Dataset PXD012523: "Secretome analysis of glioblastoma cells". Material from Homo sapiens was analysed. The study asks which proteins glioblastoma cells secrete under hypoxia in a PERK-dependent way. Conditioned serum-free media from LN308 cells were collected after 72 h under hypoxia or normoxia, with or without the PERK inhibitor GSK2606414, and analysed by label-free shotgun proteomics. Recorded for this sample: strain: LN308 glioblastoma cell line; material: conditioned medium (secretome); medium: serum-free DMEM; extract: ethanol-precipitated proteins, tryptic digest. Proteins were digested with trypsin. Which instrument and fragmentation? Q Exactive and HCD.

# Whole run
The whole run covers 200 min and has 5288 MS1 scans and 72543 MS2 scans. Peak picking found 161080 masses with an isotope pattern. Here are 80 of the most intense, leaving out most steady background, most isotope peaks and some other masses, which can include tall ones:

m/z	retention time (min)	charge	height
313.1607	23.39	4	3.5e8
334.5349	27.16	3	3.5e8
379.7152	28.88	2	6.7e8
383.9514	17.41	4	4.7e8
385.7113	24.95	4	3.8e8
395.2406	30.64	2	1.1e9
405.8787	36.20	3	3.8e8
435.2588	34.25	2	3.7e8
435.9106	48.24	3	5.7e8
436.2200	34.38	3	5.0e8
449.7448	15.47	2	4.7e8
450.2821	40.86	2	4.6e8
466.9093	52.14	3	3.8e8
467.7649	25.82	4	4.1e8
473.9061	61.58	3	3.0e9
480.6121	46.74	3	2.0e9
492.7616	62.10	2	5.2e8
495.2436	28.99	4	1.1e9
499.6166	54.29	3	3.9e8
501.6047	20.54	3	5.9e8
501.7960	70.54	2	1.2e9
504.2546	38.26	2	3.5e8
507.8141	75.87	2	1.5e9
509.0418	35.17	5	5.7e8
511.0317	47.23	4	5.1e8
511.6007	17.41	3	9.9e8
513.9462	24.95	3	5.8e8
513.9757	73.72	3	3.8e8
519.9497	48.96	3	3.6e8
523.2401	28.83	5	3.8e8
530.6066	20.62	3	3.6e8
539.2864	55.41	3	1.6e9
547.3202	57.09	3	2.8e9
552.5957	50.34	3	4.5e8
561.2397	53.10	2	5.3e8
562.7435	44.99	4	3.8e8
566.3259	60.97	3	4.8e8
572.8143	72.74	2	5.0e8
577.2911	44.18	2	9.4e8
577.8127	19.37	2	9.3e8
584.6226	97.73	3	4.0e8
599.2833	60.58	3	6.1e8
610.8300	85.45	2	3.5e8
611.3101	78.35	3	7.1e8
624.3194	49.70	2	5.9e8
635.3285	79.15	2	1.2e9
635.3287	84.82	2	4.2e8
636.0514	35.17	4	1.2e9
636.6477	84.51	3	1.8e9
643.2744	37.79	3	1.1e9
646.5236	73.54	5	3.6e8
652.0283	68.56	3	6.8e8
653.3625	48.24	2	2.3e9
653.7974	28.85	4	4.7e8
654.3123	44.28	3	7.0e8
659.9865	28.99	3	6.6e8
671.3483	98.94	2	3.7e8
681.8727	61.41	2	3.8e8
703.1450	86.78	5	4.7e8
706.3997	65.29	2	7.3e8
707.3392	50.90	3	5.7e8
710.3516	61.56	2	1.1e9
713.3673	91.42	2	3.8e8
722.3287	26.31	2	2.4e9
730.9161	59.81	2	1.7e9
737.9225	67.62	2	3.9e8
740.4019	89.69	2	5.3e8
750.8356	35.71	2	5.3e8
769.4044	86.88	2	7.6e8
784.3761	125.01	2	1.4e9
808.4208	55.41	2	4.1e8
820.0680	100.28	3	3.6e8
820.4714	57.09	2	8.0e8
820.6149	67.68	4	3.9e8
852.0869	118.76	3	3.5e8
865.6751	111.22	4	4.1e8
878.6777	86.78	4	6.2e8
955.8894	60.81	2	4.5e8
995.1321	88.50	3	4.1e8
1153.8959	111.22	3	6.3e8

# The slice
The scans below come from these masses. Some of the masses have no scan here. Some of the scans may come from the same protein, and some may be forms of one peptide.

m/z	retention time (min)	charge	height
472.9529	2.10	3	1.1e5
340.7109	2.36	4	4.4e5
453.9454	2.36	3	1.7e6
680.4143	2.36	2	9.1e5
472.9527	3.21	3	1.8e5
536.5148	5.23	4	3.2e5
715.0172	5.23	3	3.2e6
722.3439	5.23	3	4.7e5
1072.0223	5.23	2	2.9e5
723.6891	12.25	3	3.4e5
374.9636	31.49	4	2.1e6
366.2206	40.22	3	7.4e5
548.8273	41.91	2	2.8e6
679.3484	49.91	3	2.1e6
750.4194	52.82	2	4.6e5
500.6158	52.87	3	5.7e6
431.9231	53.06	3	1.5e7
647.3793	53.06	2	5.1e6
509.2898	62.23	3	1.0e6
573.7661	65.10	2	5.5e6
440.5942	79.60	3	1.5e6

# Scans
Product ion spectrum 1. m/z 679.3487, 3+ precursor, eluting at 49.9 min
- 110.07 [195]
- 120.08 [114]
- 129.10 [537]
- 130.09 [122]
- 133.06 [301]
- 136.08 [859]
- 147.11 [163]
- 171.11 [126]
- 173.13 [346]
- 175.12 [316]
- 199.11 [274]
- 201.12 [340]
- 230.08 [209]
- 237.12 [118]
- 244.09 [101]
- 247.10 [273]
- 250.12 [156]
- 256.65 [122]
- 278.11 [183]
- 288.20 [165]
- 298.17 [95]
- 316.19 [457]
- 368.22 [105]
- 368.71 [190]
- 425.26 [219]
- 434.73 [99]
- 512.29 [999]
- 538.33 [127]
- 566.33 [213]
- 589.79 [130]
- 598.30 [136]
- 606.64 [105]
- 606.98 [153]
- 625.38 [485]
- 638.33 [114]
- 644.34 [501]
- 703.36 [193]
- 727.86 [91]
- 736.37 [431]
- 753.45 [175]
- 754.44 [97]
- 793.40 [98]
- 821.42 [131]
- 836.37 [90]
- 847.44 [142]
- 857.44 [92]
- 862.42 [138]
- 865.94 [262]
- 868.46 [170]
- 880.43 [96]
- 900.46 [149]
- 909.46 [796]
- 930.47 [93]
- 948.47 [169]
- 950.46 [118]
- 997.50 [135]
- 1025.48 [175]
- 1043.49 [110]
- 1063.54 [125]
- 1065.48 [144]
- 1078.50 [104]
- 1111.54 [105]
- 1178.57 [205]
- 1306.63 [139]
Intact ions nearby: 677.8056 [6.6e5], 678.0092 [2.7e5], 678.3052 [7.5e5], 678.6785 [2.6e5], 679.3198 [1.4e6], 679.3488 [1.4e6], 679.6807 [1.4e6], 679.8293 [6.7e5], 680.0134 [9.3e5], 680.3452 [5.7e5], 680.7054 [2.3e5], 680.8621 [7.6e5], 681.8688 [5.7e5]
Best candidate: (+57.02)-ISIEMHGTLEDQLSHLR
Conf.: uncertain, 55%
Lower-ranked matches: ISIEM(+57.02)HGTLEDQLSHLR [outside chance, 15%]; other [outside chance, 30%]
The peaks do not settle the modification site.
Fragment assignments (first sequence): 110.07 -> H immonium; 171.11 -> b1; 175.12 -> y1; 256.65 -> y4++; 288.20 -> y2; 368.22 -> y6-H2O++; 368.71 -> y6-NH3++; 425.26 -> y3; 434.73 -> y7++; 512.29 -> y4; 625.38 -> y5; 703.36 -> y12++; 868.46 -> y7; 997.50 -> y8

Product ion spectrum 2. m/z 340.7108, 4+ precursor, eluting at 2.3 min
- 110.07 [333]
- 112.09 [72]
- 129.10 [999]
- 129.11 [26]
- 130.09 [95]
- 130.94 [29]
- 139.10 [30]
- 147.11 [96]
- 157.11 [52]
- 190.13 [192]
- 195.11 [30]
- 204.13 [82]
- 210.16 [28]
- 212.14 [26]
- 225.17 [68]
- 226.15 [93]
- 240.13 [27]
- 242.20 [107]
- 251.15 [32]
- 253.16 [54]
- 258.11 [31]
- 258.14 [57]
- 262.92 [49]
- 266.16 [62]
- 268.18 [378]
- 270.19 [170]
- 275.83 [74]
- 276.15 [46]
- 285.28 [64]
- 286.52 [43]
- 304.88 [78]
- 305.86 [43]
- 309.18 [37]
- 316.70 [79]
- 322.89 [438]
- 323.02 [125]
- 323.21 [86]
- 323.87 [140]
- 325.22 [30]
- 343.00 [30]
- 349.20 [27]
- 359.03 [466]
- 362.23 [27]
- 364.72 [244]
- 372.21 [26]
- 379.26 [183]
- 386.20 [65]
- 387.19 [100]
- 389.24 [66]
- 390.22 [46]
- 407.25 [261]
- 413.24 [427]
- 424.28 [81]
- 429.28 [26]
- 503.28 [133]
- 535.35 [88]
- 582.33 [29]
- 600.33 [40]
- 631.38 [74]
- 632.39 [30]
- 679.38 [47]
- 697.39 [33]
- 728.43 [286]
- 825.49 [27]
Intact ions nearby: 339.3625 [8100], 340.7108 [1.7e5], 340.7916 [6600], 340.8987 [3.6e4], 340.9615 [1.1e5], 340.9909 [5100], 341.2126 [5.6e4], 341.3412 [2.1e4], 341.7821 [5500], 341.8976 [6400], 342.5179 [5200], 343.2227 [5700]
Best candidate: RLHKPPKVQEK
Conf.: secure, 99%
Fragment assignments: 110.07 -> H immonium; 112.09 -> R-NH3 immonium; 129.10 -> y1-H2O; 129.11 -> a1; 130.09 -> y1-NH3; 147.11 -> y1; 195.11 -> int PP; 204.13 -> b3++; 226.15 -> int KP; 242.20 -> a2; 251.15 -> int LH; 253.16 -> b2-NH3; 258.11 -> int QE; 258.14 -> y2-H2O; 266.16 -> int HK; 268.18 -> b4++; 270.19 -> b2; 275.83 -> y7+++; 276.15 -> y2; 286.52 -> b7+++; 316.70 -> b5++; 323.21 -> int KPP; 325.22 -> int PKV; 362.23 -> b9+++; 364.72 -> y6++; 379.26 -> a3; 386.20 -> y3-H2O; 387.19 -> y3-NH3; 389.24 -> b3-H2O; 390.22 -> b3-NH3; 407.25 -> b3; 413.24 -> y7++; 429.28 -> b7++; 503.28 -> y4; 535.35 -> b4; 582.33 -> int PKVQE; 631.38 -> y5; 679.38 -> int PPKVQE; 728.43 -> y6; 825.49 -> y7

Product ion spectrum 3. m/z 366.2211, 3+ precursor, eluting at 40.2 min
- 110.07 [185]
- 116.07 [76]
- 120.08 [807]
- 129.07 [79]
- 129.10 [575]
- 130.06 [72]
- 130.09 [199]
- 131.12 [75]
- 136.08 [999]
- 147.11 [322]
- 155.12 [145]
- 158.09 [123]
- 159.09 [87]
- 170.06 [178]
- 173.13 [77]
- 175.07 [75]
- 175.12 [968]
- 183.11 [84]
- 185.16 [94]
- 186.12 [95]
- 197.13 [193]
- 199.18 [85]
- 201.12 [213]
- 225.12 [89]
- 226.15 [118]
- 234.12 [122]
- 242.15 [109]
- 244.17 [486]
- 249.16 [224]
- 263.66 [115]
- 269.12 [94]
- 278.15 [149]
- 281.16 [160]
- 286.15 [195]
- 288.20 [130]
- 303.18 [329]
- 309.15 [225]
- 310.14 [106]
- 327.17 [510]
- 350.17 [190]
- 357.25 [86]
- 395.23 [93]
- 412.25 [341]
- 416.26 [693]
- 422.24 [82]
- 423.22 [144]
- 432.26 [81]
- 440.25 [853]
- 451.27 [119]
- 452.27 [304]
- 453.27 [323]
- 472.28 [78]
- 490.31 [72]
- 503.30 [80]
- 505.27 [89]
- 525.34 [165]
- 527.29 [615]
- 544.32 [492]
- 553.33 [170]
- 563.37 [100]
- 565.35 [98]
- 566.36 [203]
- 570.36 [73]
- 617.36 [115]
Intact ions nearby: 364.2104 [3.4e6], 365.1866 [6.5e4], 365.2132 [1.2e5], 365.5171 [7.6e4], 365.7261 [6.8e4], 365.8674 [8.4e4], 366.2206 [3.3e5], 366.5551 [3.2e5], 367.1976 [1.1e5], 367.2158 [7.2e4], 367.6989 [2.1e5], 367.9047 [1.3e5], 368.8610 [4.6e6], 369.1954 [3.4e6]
Best candidate: (+26.02)-KGDIIQLQR
Conf.: favoured, 80%
Lower-ranked matches: other [outside chance, 20%]
Fragment assignments: 155.12 -> b1; 158.09 -> y1-NH3; 175.12 -> y1; 286.15 -> y2-NH3; 303.18 -> y2; 309.15 -> b3-H2O; 310.14 -> b3-NH3; 327.17 -> b3; 412.25 -> a4; 416.26 -> y3; 422.24 -> b4-H2O; 423.22 -> b4-NH3; 440.25 -> b4; 525.34 -> a5; 527.29 -> y4-NH3; 544.32 -> y4; 553.33 -> b5

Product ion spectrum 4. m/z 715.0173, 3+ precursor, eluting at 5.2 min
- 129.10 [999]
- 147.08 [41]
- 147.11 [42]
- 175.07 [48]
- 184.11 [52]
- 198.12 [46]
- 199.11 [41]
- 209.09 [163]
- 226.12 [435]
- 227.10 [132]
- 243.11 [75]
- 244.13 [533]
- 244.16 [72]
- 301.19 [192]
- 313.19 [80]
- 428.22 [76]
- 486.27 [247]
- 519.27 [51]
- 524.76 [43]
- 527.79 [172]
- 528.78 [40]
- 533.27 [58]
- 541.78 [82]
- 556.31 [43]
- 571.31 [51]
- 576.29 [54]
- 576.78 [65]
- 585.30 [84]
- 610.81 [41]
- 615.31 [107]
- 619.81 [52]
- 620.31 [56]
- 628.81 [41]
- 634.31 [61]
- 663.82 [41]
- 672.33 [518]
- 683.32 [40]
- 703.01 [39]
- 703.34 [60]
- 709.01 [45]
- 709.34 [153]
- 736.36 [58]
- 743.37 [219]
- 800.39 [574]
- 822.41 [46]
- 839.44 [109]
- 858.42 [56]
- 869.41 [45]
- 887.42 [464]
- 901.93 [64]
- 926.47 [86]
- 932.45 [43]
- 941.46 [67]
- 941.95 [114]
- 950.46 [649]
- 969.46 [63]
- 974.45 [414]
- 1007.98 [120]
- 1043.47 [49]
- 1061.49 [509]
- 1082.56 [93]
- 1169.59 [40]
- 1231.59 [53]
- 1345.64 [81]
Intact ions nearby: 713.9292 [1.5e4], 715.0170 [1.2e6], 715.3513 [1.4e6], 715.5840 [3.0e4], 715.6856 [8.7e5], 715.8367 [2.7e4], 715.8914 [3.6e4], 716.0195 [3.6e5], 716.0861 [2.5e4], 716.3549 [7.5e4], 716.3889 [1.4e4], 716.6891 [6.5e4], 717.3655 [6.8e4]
Best candidate: KDPSKNQGGGLSSSGAGEGQGPK
Conf.: secure, 99%
Fragment assignments: 129.10 -> y1-H2O; 147.08 -> int SS-CO; 147.11 -> y1; 175.07 -> int SS; 226.12 -> b2-H2O; 227.10 -> b2-NH3; 243.11 -> int NQ; 244.13 -> b2; 244.16 -> y2; 301.19 -> y3; 313.19 -> a3; 428.22 -> b4; 486.27 -> y5; 533.27 -> b11-NH3++; 541.78 -> b11++; 556.31 -> b5; 576.29 -> b12-H2O++; 576.78 -> b12-NH3++; 585.30 -> b12++; 615.31 -> y6; 619.81 -> b13-H2O++; 620.31 -> b13-NH3++; 628.81 -> b13++; 663.82 -> b14-NH3++; 672.33 -> y7; 709.01 -> p-H2O+++; 709.34 -> p-NH3+++; 736.36 -> b16++; 743.37 -> y8; 800.39 -> y9; 858.42 -> y19++; 869.41 -> y10-H2O; 887.42 -> y10; 901.93 -> y20++; 941.46 -> y21-H2O++; 941.95 -> y21-NH3++; 974.45 -> y11; 1007.98 -> y22++; 1043.47 -> y12-H2O; 1061.49 -> y12; 1082.56 -> b11; 1169.59 -> b12; 1231.59 -> y14; 1345.64 -> y16

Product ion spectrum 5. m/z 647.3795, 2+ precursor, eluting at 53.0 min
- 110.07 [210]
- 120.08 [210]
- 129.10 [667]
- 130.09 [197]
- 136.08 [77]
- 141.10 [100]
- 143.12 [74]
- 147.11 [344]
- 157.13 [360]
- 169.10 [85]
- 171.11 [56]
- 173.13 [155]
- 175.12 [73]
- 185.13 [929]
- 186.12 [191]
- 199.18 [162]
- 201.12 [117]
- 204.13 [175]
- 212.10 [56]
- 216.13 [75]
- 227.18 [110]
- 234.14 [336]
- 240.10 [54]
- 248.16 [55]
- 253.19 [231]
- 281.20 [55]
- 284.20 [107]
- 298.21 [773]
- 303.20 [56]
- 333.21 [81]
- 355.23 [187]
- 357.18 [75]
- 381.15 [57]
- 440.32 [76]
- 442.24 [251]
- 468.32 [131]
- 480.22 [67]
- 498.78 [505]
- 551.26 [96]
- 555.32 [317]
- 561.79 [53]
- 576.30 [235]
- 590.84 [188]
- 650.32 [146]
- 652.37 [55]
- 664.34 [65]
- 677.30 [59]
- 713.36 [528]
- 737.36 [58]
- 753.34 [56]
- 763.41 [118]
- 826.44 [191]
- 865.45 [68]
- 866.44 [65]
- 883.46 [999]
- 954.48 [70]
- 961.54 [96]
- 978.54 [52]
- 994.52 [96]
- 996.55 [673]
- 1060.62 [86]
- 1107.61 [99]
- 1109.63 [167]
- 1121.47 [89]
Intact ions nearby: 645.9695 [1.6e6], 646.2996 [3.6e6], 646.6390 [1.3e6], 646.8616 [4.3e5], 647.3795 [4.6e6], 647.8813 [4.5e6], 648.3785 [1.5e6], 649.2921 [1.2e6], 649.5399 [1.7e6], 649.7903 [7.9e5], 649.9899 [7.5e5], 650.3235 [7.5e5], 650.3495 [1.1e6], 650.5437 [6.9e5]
Best candidate: LAILGIHNEVSK
Conf.: secure, 99%
Fragment assignments: 110.07 -> H immonium; 129.10 -> y1-H2O; 130.09 -> y1-NH3; 143.12 -> int LG-CO; 147.11 -> y1; 157.13 -> a2; 171.11 -> int LG; 185.13 -> b2; 199.18 -> int IL-CO; 216.13 -> y2-H2O; 227.18 -> int IL; 234.14 -> y2; 284.20 -> int ILG; 298.21 -> b3; 333.21 -> y3; 355.23 -> int AILG; 357.18 -> y6++; 381.15 -> int HNE; 440.32 -> a5; 442.24 -> y8++; 468.32 -> b5; 480.22 -> int HNEV; 498.78 -> y9++; 555.32 -> y10++; 576.30 -> y5; 590.84 -> y11++; 713.36 -> y6; 826.44 -> y7; 865.45 -> y8-H2O; 866.44 -> y8-NH3; 883.46 -> y8; 961.54 -> b9; 978.54 -> y9-H2O; 996.55 -> y9; 1060.62 -> b10; 1109.63 -> y10

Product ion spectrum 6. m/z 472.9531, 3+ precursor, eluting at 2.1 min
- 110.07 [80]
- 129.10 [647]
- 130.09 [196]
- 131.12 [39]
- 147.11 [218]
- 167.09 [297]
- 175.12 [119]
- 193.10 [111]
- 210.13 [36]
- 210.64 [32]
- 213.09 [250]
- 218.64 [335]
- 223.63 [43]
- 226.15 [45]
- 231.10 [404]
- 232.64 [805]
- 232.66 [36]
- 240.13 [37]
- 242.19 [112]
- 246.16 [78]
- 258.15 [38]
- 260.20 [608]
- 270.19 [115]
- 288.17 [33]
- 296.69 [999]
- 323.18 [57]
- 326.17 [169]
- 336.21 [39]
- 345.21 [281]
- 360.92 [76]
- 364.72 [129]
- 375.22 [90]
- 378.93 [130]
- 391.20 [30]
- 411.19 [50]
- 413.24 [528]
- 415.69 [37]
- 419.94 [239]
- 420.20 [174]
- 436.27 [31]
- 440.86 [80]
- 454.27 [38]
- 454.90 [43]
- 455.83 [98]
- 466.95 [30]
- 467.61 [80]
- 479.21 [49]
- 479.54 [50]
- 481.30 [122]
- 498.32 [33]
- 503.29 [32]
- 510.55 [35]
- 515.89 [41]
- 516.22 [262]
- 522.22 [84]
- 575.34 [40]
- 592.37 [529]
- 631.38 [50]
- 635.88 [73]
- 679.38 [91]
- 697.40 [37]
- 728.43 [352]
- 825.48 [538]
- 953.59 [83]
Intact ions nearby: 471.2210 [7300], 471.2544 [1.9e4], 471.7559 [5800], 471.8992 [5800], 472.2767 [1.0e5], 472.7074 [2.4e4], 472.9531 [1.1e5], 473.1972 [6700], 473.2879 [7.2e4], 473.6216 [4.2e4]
Compared with scan 2, this peptide measures about 57.02 Da heavier. Recurring here: that scan's b2, y1, y5, y6, y6++, y7 and y7++. Moved by the same mass, divided by the ion's charge: scan 2's b3++ to 232.64, b4 to 592.37, b4++ to 296.69, b5++ to 345.21.
Best candidate: RLH(+57.02)KPPKVQEK
Conf.: favoured, 75%
Lower-ranked matches: (+57.02)-RLHKPPKVQEK [outside chance, 10%]
The peaks do not settle the modification site.
Fragment assignments (first sequence): 110.07 -> H immonium; 129.10 -> y1-H2O; 130.09 -> y1-NH3; 147.11 -> y1; 223.63 -> b3-H2O++; 226.15 -> int KP; 232.64 -> b3++; 258.15 -> y2-H2O; 270.19 -> b2; 288.17 -> b4-NH3++; 296.69 -> b4++; 336.21 -> b5-H2O++; 345.21 -> b5++; 364.72 -> y6++; 413.24 -> y7++; 466.95 -> p-H2O+++; 498.32 -> b8-H2O++; 575.34 -> b4-NH3; 592.37 -> b4; 631.38 -> y5; 728.43 -> y6; 825.48 -> y7; 953.59 -> y8

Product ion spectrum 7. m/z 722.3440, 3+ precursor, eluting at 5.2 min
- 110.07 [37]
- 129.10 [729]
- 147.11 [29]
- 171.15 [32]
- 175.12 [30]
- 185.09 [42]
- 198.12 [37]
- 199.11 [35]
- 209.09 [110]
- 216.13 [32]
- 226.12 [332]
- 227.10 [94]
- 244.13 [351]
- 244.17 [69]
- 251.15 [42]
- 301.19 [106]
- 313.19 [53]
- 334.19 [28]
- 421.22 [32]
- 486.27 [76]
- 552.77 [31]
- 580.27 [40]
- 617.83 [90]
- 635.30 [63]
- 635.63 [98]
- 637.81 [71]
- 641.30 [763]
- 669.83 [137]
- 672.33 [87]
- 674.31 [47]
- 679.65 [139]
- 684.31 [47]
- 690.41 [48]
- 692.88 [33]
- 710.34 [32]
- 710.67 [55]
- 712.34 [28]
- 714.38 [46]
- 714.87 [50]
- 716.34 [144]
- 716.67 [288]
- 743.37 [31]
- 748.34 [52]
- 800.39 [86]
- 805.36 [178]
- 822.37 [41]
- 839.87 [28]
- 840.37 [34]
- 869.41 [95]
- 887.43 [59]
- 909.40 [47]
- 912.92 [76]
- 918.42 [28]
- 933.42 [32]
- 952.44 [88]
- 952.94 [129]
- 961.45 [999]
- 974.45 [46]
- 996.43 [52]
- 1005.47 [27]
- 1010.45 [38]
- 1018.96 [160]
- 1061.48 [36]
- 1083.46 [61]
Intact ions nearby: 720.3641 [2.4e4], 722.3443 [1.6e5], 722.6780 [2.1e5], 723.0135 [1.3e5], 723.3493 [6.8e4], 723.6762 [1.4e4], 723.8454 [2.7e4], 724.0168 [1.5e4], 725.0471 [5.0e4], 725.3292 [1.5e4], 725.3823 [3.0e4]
Best candidate: unassigned

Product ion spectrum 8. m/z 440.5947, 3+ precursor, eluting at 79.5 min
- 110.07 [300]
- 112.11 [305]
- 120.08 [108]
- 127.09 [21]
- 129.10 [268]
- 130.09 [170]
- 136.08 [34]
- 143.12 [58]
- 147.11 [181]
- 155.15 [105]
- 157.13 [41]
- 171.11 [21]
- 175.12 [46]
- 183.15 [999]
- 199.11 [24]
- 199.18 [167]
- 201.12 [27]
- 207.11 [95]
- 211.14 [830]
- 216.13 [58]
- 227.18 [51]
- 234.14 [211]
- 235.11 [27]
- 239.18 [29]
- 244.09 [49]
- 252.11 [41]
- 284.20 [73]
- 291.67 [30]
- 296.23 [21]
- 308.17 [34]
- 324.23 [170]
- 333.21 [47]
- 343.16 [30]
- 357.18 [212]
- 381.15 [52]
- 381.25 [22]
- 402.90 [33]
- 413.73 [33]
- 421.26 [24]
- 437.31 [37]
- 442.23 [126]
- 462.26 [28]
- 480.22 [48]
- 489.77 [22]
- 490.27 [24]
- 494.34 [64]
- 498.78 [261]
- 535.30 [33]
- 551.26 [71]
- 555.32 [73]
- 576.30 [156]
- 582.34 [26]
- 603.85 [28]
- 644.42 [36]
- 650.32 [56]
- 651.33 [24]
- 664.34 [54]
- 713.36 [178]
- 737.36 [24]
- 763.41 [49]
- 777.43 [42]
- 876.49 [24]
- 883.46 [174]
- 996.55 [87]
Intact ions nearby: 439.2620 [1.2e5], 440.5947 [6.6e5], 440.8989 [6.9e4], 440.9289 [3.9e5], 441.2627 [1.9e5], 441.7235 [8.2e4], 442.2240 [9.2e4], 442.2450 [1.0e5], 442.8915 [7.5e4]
Relative to scan 5, this peptide measures about 26.02 Da heavier. Shared peaks include that scan's y5, y6, y6++, y8, y8++, y9, y9++ and y10++. Shifted by that mass: scan 5's b2 to 211.14, b3 to 324.23.
Best candidate: (+26.02)-LAILGIHNEVSK
Conf.: favoured, 80%
Lower-ranked matches: other [outside chance, 20%]
Fragment assignments: 110.07 -> H immonium; 112.11 -> a1; 129.10 -> y1-H2O; 130.09 -> y1-NH3; 143.12 -> int LG-CO; 147.11 -> y1; 171.11 -> int LG; 183.15 -> a2; 199.18 -> int IL-CO; 211.14 -> b2; 216.13 -> y2-H2O; 227.18 -> int IL; 234.14 -> y2; 244.09 -> int NE; 252.11 -> int HN; 284.20 -> int ILG; 296.23 -> a3; 308.17 -> int GIH; 324.23 -> b3; 333.21 -> y3; 343.16 -> int NEV; 357.18 -> y6++; 381.15 -> int HNE; 413.73 -> y7++; 421.26 -> int LGIH; 437.31 -> b4; 442.23 -> y8++; 462.26 -> y4; 480.22 -> int HNEV; 489.77 -> y9-H2O++; 498.78 -> y9++; 535.30 -> b10-NH3++; 555.32 -> y10++; 576.30 -> y5; 713.36 -> y6; 883.46 -> y8; 996.55 -> y9

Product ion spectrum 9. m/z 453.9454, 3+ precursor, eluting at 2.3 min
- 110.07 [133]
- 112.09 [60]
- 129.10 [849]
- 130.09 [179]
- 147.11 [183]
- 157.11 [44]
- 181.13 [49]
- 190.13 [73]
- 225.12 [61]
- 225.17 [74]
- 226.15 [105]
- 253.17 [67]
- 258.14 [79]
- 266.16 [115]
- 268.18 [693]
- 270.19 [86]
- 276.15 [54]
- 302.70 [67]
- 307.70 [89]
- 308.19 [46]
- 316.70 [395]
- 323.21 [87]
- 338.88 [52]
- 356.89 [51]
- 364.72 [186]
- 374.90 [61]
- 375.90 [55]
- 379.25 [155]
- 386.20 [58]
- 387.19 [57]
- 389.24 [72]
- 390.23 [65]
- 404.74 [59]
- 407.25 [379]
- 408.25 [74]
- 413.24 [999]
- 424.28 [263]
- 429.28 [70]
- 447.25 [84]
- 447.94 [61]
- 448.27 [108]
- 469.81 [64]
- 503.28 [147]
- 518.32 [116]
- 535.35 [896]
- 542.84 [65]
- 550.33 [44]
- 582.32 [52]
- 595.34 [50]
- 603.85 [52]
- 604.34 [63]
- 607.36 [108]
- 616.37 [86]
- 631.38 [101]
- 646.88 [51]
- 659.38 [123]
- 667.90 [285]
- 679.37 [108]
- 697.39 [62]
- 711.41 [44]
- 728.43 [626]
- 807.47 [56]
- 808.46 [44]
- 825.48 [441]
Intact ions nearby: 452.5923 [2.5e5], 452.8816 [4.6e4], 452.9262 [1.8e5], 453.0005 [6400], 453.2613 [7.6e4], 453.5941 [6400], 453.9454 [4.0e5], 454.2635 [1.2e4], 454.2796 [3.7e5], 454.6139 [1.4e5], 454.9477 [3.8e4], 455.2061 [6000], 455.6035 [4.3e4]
Same neutral mass as scan 2, in a different charge state and at about the same time. Recurring here: scan 2's y1, y2, y4, y5, y6, y6++, y7 and y7++.
Best candidate: RLHKPPKVQEK
Conf.: secure, 99%
Fragment assignments: 110.07 -> H immonium; 112.09 -> R-NH3 immonium; 129.10 -> y1-H2O; 130.09 -> y1-NH3; 147.11 -> y1; 226.15 -> int KP; 253.17 -> b2-NH3; 258.14 -> y2-H2O; 266.16 -> int HK; 268.18 -> b4++; 270.19 -> b2; 276.15 -> y2; 307.70 -> b5-H2O++; 308.19 -> b5-NH3++; 316.70 -> b5++; 323.21 -> int KPP; 364.72 -> y6++; 379.25 -> a3; 386.20 -> y3-H2O; 387.19 -> y3-NH3; 389.24 -> b3-H2O; 390.23 -> b3-NH3; 404.74 -> y7-NH3++; 407.25 -> b3; 413.24 -> y7++; 429.28 -> b7++; 469.81 -> b8-H2O++; 503.28 -> y4; 518.32 -> b4-NH3; 535.35 -> b4; 542.84 -> b9++; 550.33 -> int PPKVQ; 582.32 -> int PKVQE; 607.36 -> b10++; 631.38 -> y5; 679.37 -> int PPKVQE; 728.43 -> y6; 807.47 -> y7-H2O; 825.48 -> y7

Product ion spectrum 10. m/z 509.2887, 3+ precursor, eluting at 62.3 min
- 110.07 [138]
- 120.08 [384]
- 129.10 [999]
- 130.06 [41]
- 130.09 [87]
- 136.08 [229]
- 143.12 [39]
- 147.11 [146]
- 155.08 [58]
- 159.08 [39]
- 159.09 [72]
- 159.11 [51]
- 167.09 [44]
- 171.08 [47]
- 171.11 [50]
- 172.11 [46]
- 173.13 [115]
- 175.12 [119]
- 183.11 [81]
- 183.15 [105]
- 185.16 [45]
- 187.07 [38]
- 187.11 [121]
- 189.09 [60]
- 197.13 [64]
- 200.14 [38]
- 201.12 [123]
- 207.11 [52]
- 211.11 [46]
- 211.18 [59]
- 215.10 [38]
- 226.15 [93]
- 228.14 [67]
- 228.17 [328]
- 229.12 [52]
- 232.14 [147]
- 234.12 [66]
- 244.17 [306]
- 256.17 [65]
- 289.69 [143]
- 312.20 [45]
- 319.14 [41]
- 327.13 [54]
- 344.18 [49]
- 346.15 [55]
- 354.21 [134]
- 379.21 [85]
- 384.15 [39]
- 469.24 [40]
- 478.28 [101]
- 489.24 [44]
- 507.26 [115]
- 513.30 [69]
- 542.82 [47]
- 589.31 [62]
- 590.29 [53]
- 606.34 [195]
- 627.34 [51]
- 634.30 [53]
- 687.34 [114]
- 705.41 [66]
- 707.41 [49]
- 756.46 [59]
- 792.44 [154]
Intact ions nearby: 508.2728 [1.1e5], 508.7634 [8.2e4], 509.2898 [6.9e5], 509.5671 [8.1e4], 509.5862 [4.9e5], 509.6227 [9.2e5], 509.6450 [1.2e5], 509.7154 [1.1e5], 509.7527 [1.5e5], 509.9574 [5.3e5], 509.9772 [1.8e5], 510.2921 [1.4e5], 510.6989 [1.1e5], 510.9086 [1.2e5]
Best candidate: (+26.02)-PSKGPLQSVQVFGR
Conf.: probable, 85%
Lower-ranked matches: other [outside chance, 15%]
Fragment assignments: 120.08 -> F immonium; 175.12 -> y1; 183.11 -> a2; 211.11 -> b2; 232.14 -> y2; 379.21 -> y3; 478.28 -> y4; 589.31 -> y5-NH3; 606.34 -> y5; 705.41 -> y6; 792.44 -> y7

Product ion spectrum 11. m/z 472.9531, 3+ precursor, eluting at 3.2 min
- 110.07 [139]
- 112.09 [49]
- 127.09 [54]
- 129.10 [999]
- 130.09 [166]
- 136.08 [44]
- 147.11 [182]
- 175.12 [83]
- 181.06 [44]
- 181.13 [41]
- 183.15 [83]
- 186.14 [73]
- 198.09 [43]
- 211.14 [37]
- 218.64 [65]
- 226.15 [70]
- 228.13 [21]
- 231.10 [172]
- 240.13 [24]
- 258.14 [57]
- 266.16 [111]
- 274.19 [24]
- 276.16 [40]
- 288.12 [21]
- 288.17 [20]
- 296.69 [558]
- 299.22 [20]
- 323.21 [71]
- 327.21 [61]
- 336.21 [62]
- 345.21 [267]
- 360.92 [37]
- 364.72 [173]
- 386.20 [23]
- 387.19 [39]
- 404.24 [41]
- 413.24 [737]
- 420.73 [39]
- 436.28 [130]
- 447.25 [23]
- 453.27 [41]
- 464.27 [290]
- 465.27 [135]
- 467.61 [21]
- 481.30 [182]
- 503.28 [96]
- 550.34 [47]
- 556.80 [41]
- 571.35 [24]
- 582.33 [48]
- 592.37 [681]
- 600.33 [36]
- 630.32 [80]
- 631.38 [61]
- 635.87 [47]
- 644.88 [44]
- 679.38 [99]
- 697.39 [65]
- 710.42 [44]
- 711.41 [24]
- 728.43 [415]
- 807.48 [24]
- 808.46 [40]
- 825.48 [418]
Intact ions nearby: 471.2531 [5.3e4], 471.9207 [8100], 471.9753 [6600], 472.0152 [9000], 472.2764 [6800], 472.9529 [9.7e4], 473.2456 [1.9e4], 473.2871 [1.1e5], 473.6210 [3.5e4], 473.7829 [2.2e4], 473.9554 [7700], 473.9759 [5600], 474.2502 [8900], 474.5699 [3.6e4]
Against scan 9, this peptide measures about 57.02 Da heavier. Recurring here: that scan's y1, y2, y4, y5, y6, y6++, y7 and y7++. Shifted by that mass, divided by the ion's charge: that scan's b2 to 327.21, b3 to 464.27, b4 to 592.37, b4++ to 296.69, b5++ to 345.21.
Best candidate: (+57.02)-RLHKPPKVQEK
Conf.: favoured, 70%
Lower-ranked matches: other [outside chance, 30%]
Fragment assignments: 110.07 -> H immonium; 112.09 -> R-NH3 immonium; 129.10 -> y1-H2O; 130.09 -> y1-NH3; 147.11 -> y1; 186.14 -> a1; 226.15 -> int KP; 228.13 -> int VQ; 258.14 -> y2-H2O; 266.16 -> int HK; 276.16 -> y2; 288.17 -> b4-NH3++; 296.69 -> b4++; 299.22 -> a2; 323.21 -> int KPP; 327.21 -> b2; 336.21 -> b5-H2O++; 345.21 -> b5++; 364.72 -> y6++; 386.20 -> y3-H2O; 387.19 -> y3-NH3; 404.24 -> y7-H2O++; 413.24 -> y7++; 436.28 -> a3; 447.25 -> b3-NH3; 464.27 -> b3; 503.28 -> y4; 550.34 -> int PPKVQ; 571.35 -> b9++; 582.33 -> int PKVQE; 592.37 -> b4; 631.38 -> y5; 635.87 -> b10++; 679.38 -> int PPKVQE; 710.42 -> y6-H2O; 728.43 -> y6; 807.48 -> y7-H2O; 825.48 -> y7

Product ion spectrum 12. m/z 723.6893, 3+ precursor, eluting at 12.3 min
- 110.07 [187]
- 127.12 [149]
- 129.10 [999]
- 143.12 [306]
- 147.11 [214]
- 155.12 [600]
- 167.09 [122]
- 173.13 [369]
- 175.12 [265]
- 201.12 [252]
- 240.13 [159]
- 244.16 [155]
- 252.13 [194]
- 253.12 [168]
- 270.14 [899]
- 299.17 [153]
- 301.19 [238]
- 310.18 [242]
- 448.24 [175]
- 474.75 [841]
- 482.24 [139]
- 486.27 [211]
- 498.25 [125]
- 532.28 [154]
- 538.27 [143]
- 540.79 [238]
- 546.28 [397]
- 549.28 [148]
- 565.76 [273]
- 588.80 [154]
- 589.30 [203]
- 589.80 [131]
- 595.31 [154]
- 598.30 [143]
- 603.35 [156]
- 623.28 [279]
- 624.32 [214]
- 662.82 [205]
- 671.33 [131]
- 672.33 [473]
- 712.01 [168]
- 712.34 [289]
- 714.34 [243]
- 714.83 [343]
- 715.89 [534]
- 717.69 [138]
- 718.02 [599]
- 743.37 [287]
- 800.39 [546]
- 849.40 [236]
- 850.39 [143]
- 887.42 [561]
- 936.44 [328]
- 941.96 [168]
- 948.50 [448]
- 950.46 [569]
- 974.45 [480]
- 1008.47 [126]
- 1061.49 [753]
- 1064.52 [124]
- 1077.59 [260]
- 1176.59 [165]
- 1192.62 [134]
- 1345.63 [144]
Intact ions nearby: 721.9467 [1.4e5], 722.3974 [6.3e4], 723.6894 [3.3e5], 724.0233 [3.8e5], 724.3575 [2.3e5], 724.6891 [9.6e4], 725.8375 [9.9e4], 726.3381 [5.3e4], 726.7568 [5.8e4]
Relative to scan 4, this peptide measures about 26.02 Da heavier. Shared peaks include that scan's y5, y7, y8, y9, y10, y11, y12 and y16. Shifted by that mass, divided by the ion's charge: scan 4's b2 to 270.14, b12++ to 598.30.
Best candidate: (+26.02)-KDPSKNQGGGLSSSGAGEGQGPK
Conf.: probable, 90%
Fragment assignments: 127.12 -> a1; 129.10 -> y1-H2O; 147.11 -> y1; 155.12 -> b1; 173.13 -> int LS-CO; 201.12 -> int LS; 244.16 -> y2; 252.13 -> b2-H2O; 253.12 -> b2-NH3; 270.14 -> b2; 301.19 -> y3; 486.27 -> y5; 498.25 -> b10++; 546.28 -> b11-NH3++; 589.30 -> b12-H2O++; 589.80 -> b12-NH3++; 598.30 -> b12++; 672.33 -> y7; 717.69 -> p-H2O+++; 718.02 -> p-NH3+++; 743.37 -> y8; 800.39 -> y9; 887.42 -> y10; 950.46 -> y21++; 974.45 -> y11; 1061.49 -> y12; 1345.63 -> y16

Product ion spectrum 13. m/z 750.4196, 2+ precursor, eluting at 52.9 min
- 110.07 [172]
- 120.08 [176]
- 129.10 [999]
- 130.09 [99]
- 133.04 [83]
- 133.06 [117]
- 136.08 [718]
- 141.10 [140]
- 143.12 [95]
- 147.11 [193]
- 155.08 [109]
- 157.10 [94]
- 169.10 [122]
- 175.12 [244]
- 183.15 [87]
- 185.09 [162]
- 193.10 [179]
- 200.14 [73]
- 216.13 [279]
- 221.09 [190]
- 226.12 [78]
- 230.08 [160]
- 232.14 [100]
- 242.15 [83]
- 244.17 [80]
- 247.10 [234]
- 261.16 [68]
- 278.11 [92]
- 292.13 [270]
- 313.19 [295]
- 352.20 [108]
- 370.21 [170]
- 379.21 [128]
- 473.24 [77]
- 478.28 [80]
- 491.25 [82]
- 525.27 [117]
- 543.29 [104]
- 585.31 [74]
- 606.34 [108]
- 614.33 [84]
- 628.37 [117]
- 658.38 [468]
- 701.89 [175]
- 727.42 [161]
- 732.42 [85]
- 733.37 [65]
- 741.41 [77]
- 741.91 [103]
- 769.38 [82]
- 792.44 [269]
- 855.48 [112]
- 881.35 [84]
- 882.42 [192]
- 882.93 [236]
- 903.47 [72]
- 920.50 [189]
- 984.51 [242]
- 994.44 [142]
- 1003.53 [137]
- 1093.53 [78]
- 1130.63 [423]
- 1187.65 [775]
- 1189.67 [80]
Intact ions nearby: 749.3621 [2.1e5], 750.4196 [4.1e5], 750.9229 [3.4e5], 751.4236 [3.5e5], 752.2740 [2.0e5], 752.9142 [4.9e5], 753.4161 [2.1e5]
Compared with scan 10, the neutral mass is about 26.02 Da lighter. Recurring here: that scan's y1, y2, y3, y4, y5 and y7. Shifted by that mass: scan 10's b2 to 185.09.
Best candidate: PSKGPLQSVQVFGR
Conf.: secure, 99%
Fragment assignments: 120.08 -> F immonium; 157.10 -> a2; 175.12 -> y1; 185.09 -> b2; 232.14 -> y2; 313.19 -> b3; 352.20 -> b4-H2O; 370.21 -> b4; 379.21 -> y3; 478.28 -> y4; 606.34 -> y5; 658.38 -> y12++; 701.89 -> y13++; 741.91 -> p-NH3++; 792.44 -> y7; 903.47 -> y8-NH3; 920.50 -> y8; 1130.63 -> y10; 1187.65 -> y11

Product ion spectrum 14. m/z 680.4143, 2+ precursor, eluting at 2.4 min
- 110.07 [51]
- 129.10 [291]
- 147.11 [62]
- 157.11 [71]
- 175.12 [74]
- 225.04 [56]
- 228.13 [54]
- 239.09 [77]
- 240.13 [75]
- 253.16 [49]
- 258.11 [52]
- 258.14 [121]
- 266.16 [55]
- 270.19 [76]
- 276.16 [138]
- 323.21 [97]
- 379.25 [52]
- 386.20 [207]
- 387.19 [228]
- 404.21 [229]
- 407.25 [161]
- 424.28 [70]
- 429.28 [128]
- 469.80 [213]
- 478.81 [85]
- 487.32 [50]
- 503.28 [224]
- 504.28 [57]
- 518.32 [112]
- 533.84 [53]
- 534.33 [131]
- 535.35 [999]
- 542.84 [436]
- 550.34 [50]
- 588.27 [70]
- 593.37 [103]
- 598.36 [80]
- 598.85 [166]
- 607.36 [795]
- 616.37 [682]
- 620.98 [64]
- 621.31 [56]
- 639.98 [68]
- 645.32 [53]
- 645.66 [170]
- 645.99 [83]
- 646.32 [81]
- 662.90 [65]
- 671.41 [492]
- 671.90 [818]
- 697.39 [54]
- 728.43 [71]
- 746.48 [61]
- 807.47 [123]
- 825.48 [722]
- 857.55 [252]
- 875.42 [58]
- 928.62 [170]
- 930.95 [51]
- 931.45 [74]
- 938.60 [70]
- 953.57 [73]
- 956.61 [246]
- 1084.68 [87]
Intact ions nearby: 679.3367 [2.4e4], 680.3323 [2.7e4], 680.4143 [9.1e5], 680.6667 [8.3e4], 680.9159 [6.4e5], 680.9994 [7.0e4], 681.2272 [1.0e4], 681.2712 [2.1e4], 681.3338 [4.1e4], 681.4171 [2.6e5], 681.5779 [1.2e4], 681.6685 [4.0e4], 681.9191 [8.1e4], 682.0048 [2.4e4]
Same neutral mass as scan 2, at another charge and at about the same time. Recurring here: scan 2's b3, b4, b7++, y1, y2, y4, y6 and y7.
Best candidate: RLHKPPKVQEK
Conf.: secure, 99%
Fragment assignments: 110.07 -> H immonium; 129.10 -> y1-H2O; 147.11 -> y1; 228.13 -> int VQ; 253.16 -> b2-NH3; 258.11 -> int QE; 258.14 -> y2-H2O; 266.16 -> int HK; 270.19 -> b2; 276.16 -> y2; 323.21 -> int KPP; 379.25 -> a3; 386.20 -> y3-H2O; 387.19 -> y3-NH3; 404.21 -> y3; 407.25 -> b3; 429.28 -> b7++; 469.80 -> b8-H2O++; 478.81 -> b8++; 503.28 -> y4; 518.32 -> b4-NH3; 533.84 -> b9-H2O++; 534.33 -> b9-NH3++; 535.35 -> b4; 542.84 -> b9++; 550.34 -> int PPKVQ; 598.36 -> b10-H2O++; 598.85 -> b10-NH3++; 607.36 -> b10++; 671.41 -> p-H2O++; 671.90 -> p-NH3++; 728.43 -> y6; 807.47 -> y7-H2O; 825.48 -> y7; 857.55 -> b7; 928.62 -> a8; 938.60 -> b8-H2O; 953.57 -> y8; 956.61 -> b8; 1084.68 -> b9

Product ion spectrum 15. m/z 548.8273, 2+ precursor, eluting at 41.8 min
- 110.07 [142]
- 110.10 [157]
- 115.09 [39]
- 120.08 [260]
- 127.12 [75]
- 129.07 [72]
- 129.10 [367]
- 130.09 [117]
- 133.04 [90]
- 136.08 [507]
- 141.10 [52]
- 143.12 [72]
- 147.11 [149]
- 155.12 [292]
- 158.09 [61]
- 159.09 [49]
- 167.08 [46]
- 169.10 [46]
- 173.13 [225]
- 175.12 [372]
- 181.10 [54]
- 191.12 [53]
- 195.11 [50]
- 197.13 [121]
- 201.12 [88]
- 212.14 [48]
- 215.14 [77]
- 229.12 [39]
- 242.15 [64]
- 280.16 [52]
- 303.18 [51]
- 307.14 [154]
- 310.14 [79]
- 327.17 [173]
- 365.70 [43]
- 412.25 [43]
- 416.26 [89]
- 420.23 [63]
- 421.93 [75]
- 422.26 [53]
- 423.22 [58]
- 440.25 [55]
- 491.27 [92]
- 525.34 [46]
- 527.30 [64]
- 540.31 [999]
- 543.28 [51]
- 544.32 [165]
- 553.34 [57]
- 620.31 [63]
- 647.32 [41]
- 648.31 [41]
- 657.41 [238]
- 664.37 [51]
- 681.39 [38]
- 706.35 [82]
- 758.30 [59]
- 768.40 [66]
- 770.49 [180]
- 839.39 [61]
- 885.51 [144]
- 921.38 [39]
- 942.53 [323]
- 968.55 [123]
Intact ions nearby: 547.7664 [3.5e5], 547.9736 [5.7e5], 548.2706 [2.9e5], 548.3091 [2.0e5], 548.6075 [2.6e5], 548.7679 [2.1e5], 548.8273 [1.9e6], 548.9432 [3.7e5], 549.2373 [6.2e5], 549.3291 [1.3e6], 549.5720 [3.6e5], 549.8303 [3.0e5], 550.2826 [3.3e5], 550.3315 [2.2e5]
Best candidate: (+26.02)-KGDIIQLQR
Conf.: probable, 90%
Fragment assignments: 127.12 -> a1; 155.12 -> b1; 158.09 -> y1-NH3; 175.12 -> y1; 195.11 -> b2-NH3; 201.12 -> int DI-CO; 212.14 -> b2; 229.12 -> int DI; 242.15 -> int IQ; 303.18 -> y2; 310.14 -> b3-NH3; 327.17 -> b3; 412.25 -> a4; 416.26 -> y3; 423.22 -> b4-NH3; 440.25 -> b4; 525.34 -> a5; 540.31 -> p-NH3++; 544.32 -> y4; 553.34 -> b5; 657.41 -> y5; 664.37 -> b6-NH3; 681.39 -> b6; 770.49 -> y6; 885.51 -> y7; 942.53 -> y8

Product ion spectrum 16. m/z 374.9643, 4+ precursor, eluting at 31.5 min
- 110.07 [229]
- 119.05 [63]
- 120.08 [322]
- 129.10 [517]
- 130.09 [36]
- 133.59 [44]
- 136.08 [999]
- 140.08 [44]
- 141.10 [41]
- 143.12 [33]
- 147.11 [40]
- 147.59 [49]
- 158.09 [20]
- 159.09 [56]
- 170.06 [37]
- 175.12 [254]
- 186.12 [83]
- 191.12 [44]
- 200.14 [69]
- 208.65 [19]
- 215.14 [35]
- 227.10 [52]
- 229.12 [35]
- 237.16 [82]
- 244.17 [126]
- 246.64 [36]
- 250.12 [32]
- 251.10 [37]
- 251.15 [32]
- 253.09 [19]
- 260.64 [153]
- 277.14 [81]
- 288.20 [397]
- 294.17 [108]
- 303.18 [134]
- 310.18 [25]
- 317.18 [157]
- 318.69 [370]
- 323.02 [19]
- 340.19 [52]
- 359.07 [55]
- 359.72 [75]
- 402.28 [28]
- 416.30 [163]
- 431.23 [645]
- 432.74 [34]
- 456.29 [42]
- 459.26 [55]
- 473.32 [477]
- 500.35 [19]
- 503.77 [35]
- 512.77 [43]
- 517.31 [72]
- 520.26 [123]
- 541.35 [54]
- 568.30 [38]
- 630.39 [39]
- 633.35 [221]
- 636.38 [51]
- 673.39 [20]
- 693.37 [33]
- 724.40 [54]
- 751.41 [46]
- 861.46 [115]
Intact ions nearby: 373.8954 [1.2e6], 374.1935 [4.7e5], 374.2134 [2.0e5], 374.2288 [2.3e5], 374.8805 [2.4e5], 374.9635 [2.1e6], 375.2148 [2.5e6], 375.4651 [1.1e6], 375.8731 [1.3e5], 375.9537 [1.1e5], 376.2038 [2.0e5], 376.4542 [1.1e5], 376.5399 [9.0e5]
Best candidate: HRPELIDYGKLR
Conf.: secure, 99%
Fragment assignments: 110.07 -> H immonium; 136.08 -> Y immonium; 147.59 -> b2++; 158.09 -> y1-NH3; 175.12 -> y1; 186.12 -> int GK; 200.14 -> y3-NH3++; 208.65 -> y3++; 227.10 -> int PE; 229.12 -> int ID; 237.16 -> y4++; 260.64 -> b4++; 277.14 -> b2-NH3; 288.20 -> y2; 294.17 -> b2; 310.18 -> y5-NH3++; 317.18 -> b5++; 318.69 -> y5++; 340.19 -> int PEL; 416.30 -> y3; 431.23 -> b7++; 456.29 -> y4-NH3; 473.32 -> y4; 520.26 -> b4; 568.30 -> int PELID; 633.35 -> b5; 636.38 -> y5; 751.41 -> y6; 861.46 -> b7

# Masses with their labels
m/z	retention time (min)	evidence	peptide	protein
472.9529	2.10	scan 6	RLH(+57.02)KPPKVQEK (site uncertain)	ACTN1
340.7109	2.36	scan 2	RLHKPPKVQEK	ACTN1
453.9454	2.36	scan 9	RLHKPPKVQEK	ACTN1
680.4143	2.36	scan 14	RLHKPPKVQEK	ACTN1
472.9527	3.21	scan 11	(+57.02)-RLHKPPKVQEK (uncertain)	ACTN1, if the peptide is right
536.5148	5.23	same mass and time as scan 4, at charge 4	KDPSKNQGGGLSSSGAGEGQGPK	EPRS1
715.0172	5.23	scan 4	KDPSKNQGGGLSSSGAGEGQGPK	EPRS1
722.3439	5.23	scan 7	unassigned	-
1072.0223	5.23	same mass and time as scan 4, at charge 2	KDPSKNQGGGLSSSGAGEGQGPK	EPRS1
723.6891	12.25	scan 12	(+26.02)-KDPSKNQGGGLSSSGAGEGQGPK	EPRS1
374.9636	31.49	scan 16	HRPELIDYGKLR	ACTN1
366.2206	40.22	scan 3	(+26.02)-KGDIIQLQR (uncertain)	EPRS1, if the peptide is right
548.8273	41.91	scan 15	(+26.02)-KGDIIQLQR	EPRS1
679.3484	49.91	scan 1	(+57.02)-ISIEMHGTLEDQLSHLR (uncertain)	ACTN1, if the peptide is right
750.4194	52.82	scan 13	PSKGPLQSVQVFGR	RPS16
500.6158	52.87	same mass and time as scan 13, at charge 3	PSKGPLQSVQVFGR	RPS16
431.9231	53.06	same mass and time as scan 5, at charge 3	LAILGIHNEVSK	ACTN1
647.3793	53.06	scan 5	LAILGIHNEVSK	ACTN1
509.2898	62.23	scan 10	(+26.02)-PSKGPLQSVQVFGR	RPS16
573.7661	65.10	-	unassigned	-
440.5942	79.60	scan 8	(+26.02)-LAILGIHNEVSK (uncertain)	ACTN1, if the peptide is right

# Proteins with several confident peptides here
- Scans 2, 5, 6, 9, 14 and 16: 3 peptides of Alpha-actinin-1 (ACTN1, P12814). These scans cover residues 186-197, 321-331 and 566-577 of its 892 residues. Scans 1, 8 and 11 may belong here too.
- Scans 4, 12 and 15: 2 peptides of Bifunctional glutamate/proline--tRNA ligase (EPRS1, P07814). These scans cover residues 666-674 and 987-1009 of its 1512 residues. Scan 3 may belong here too.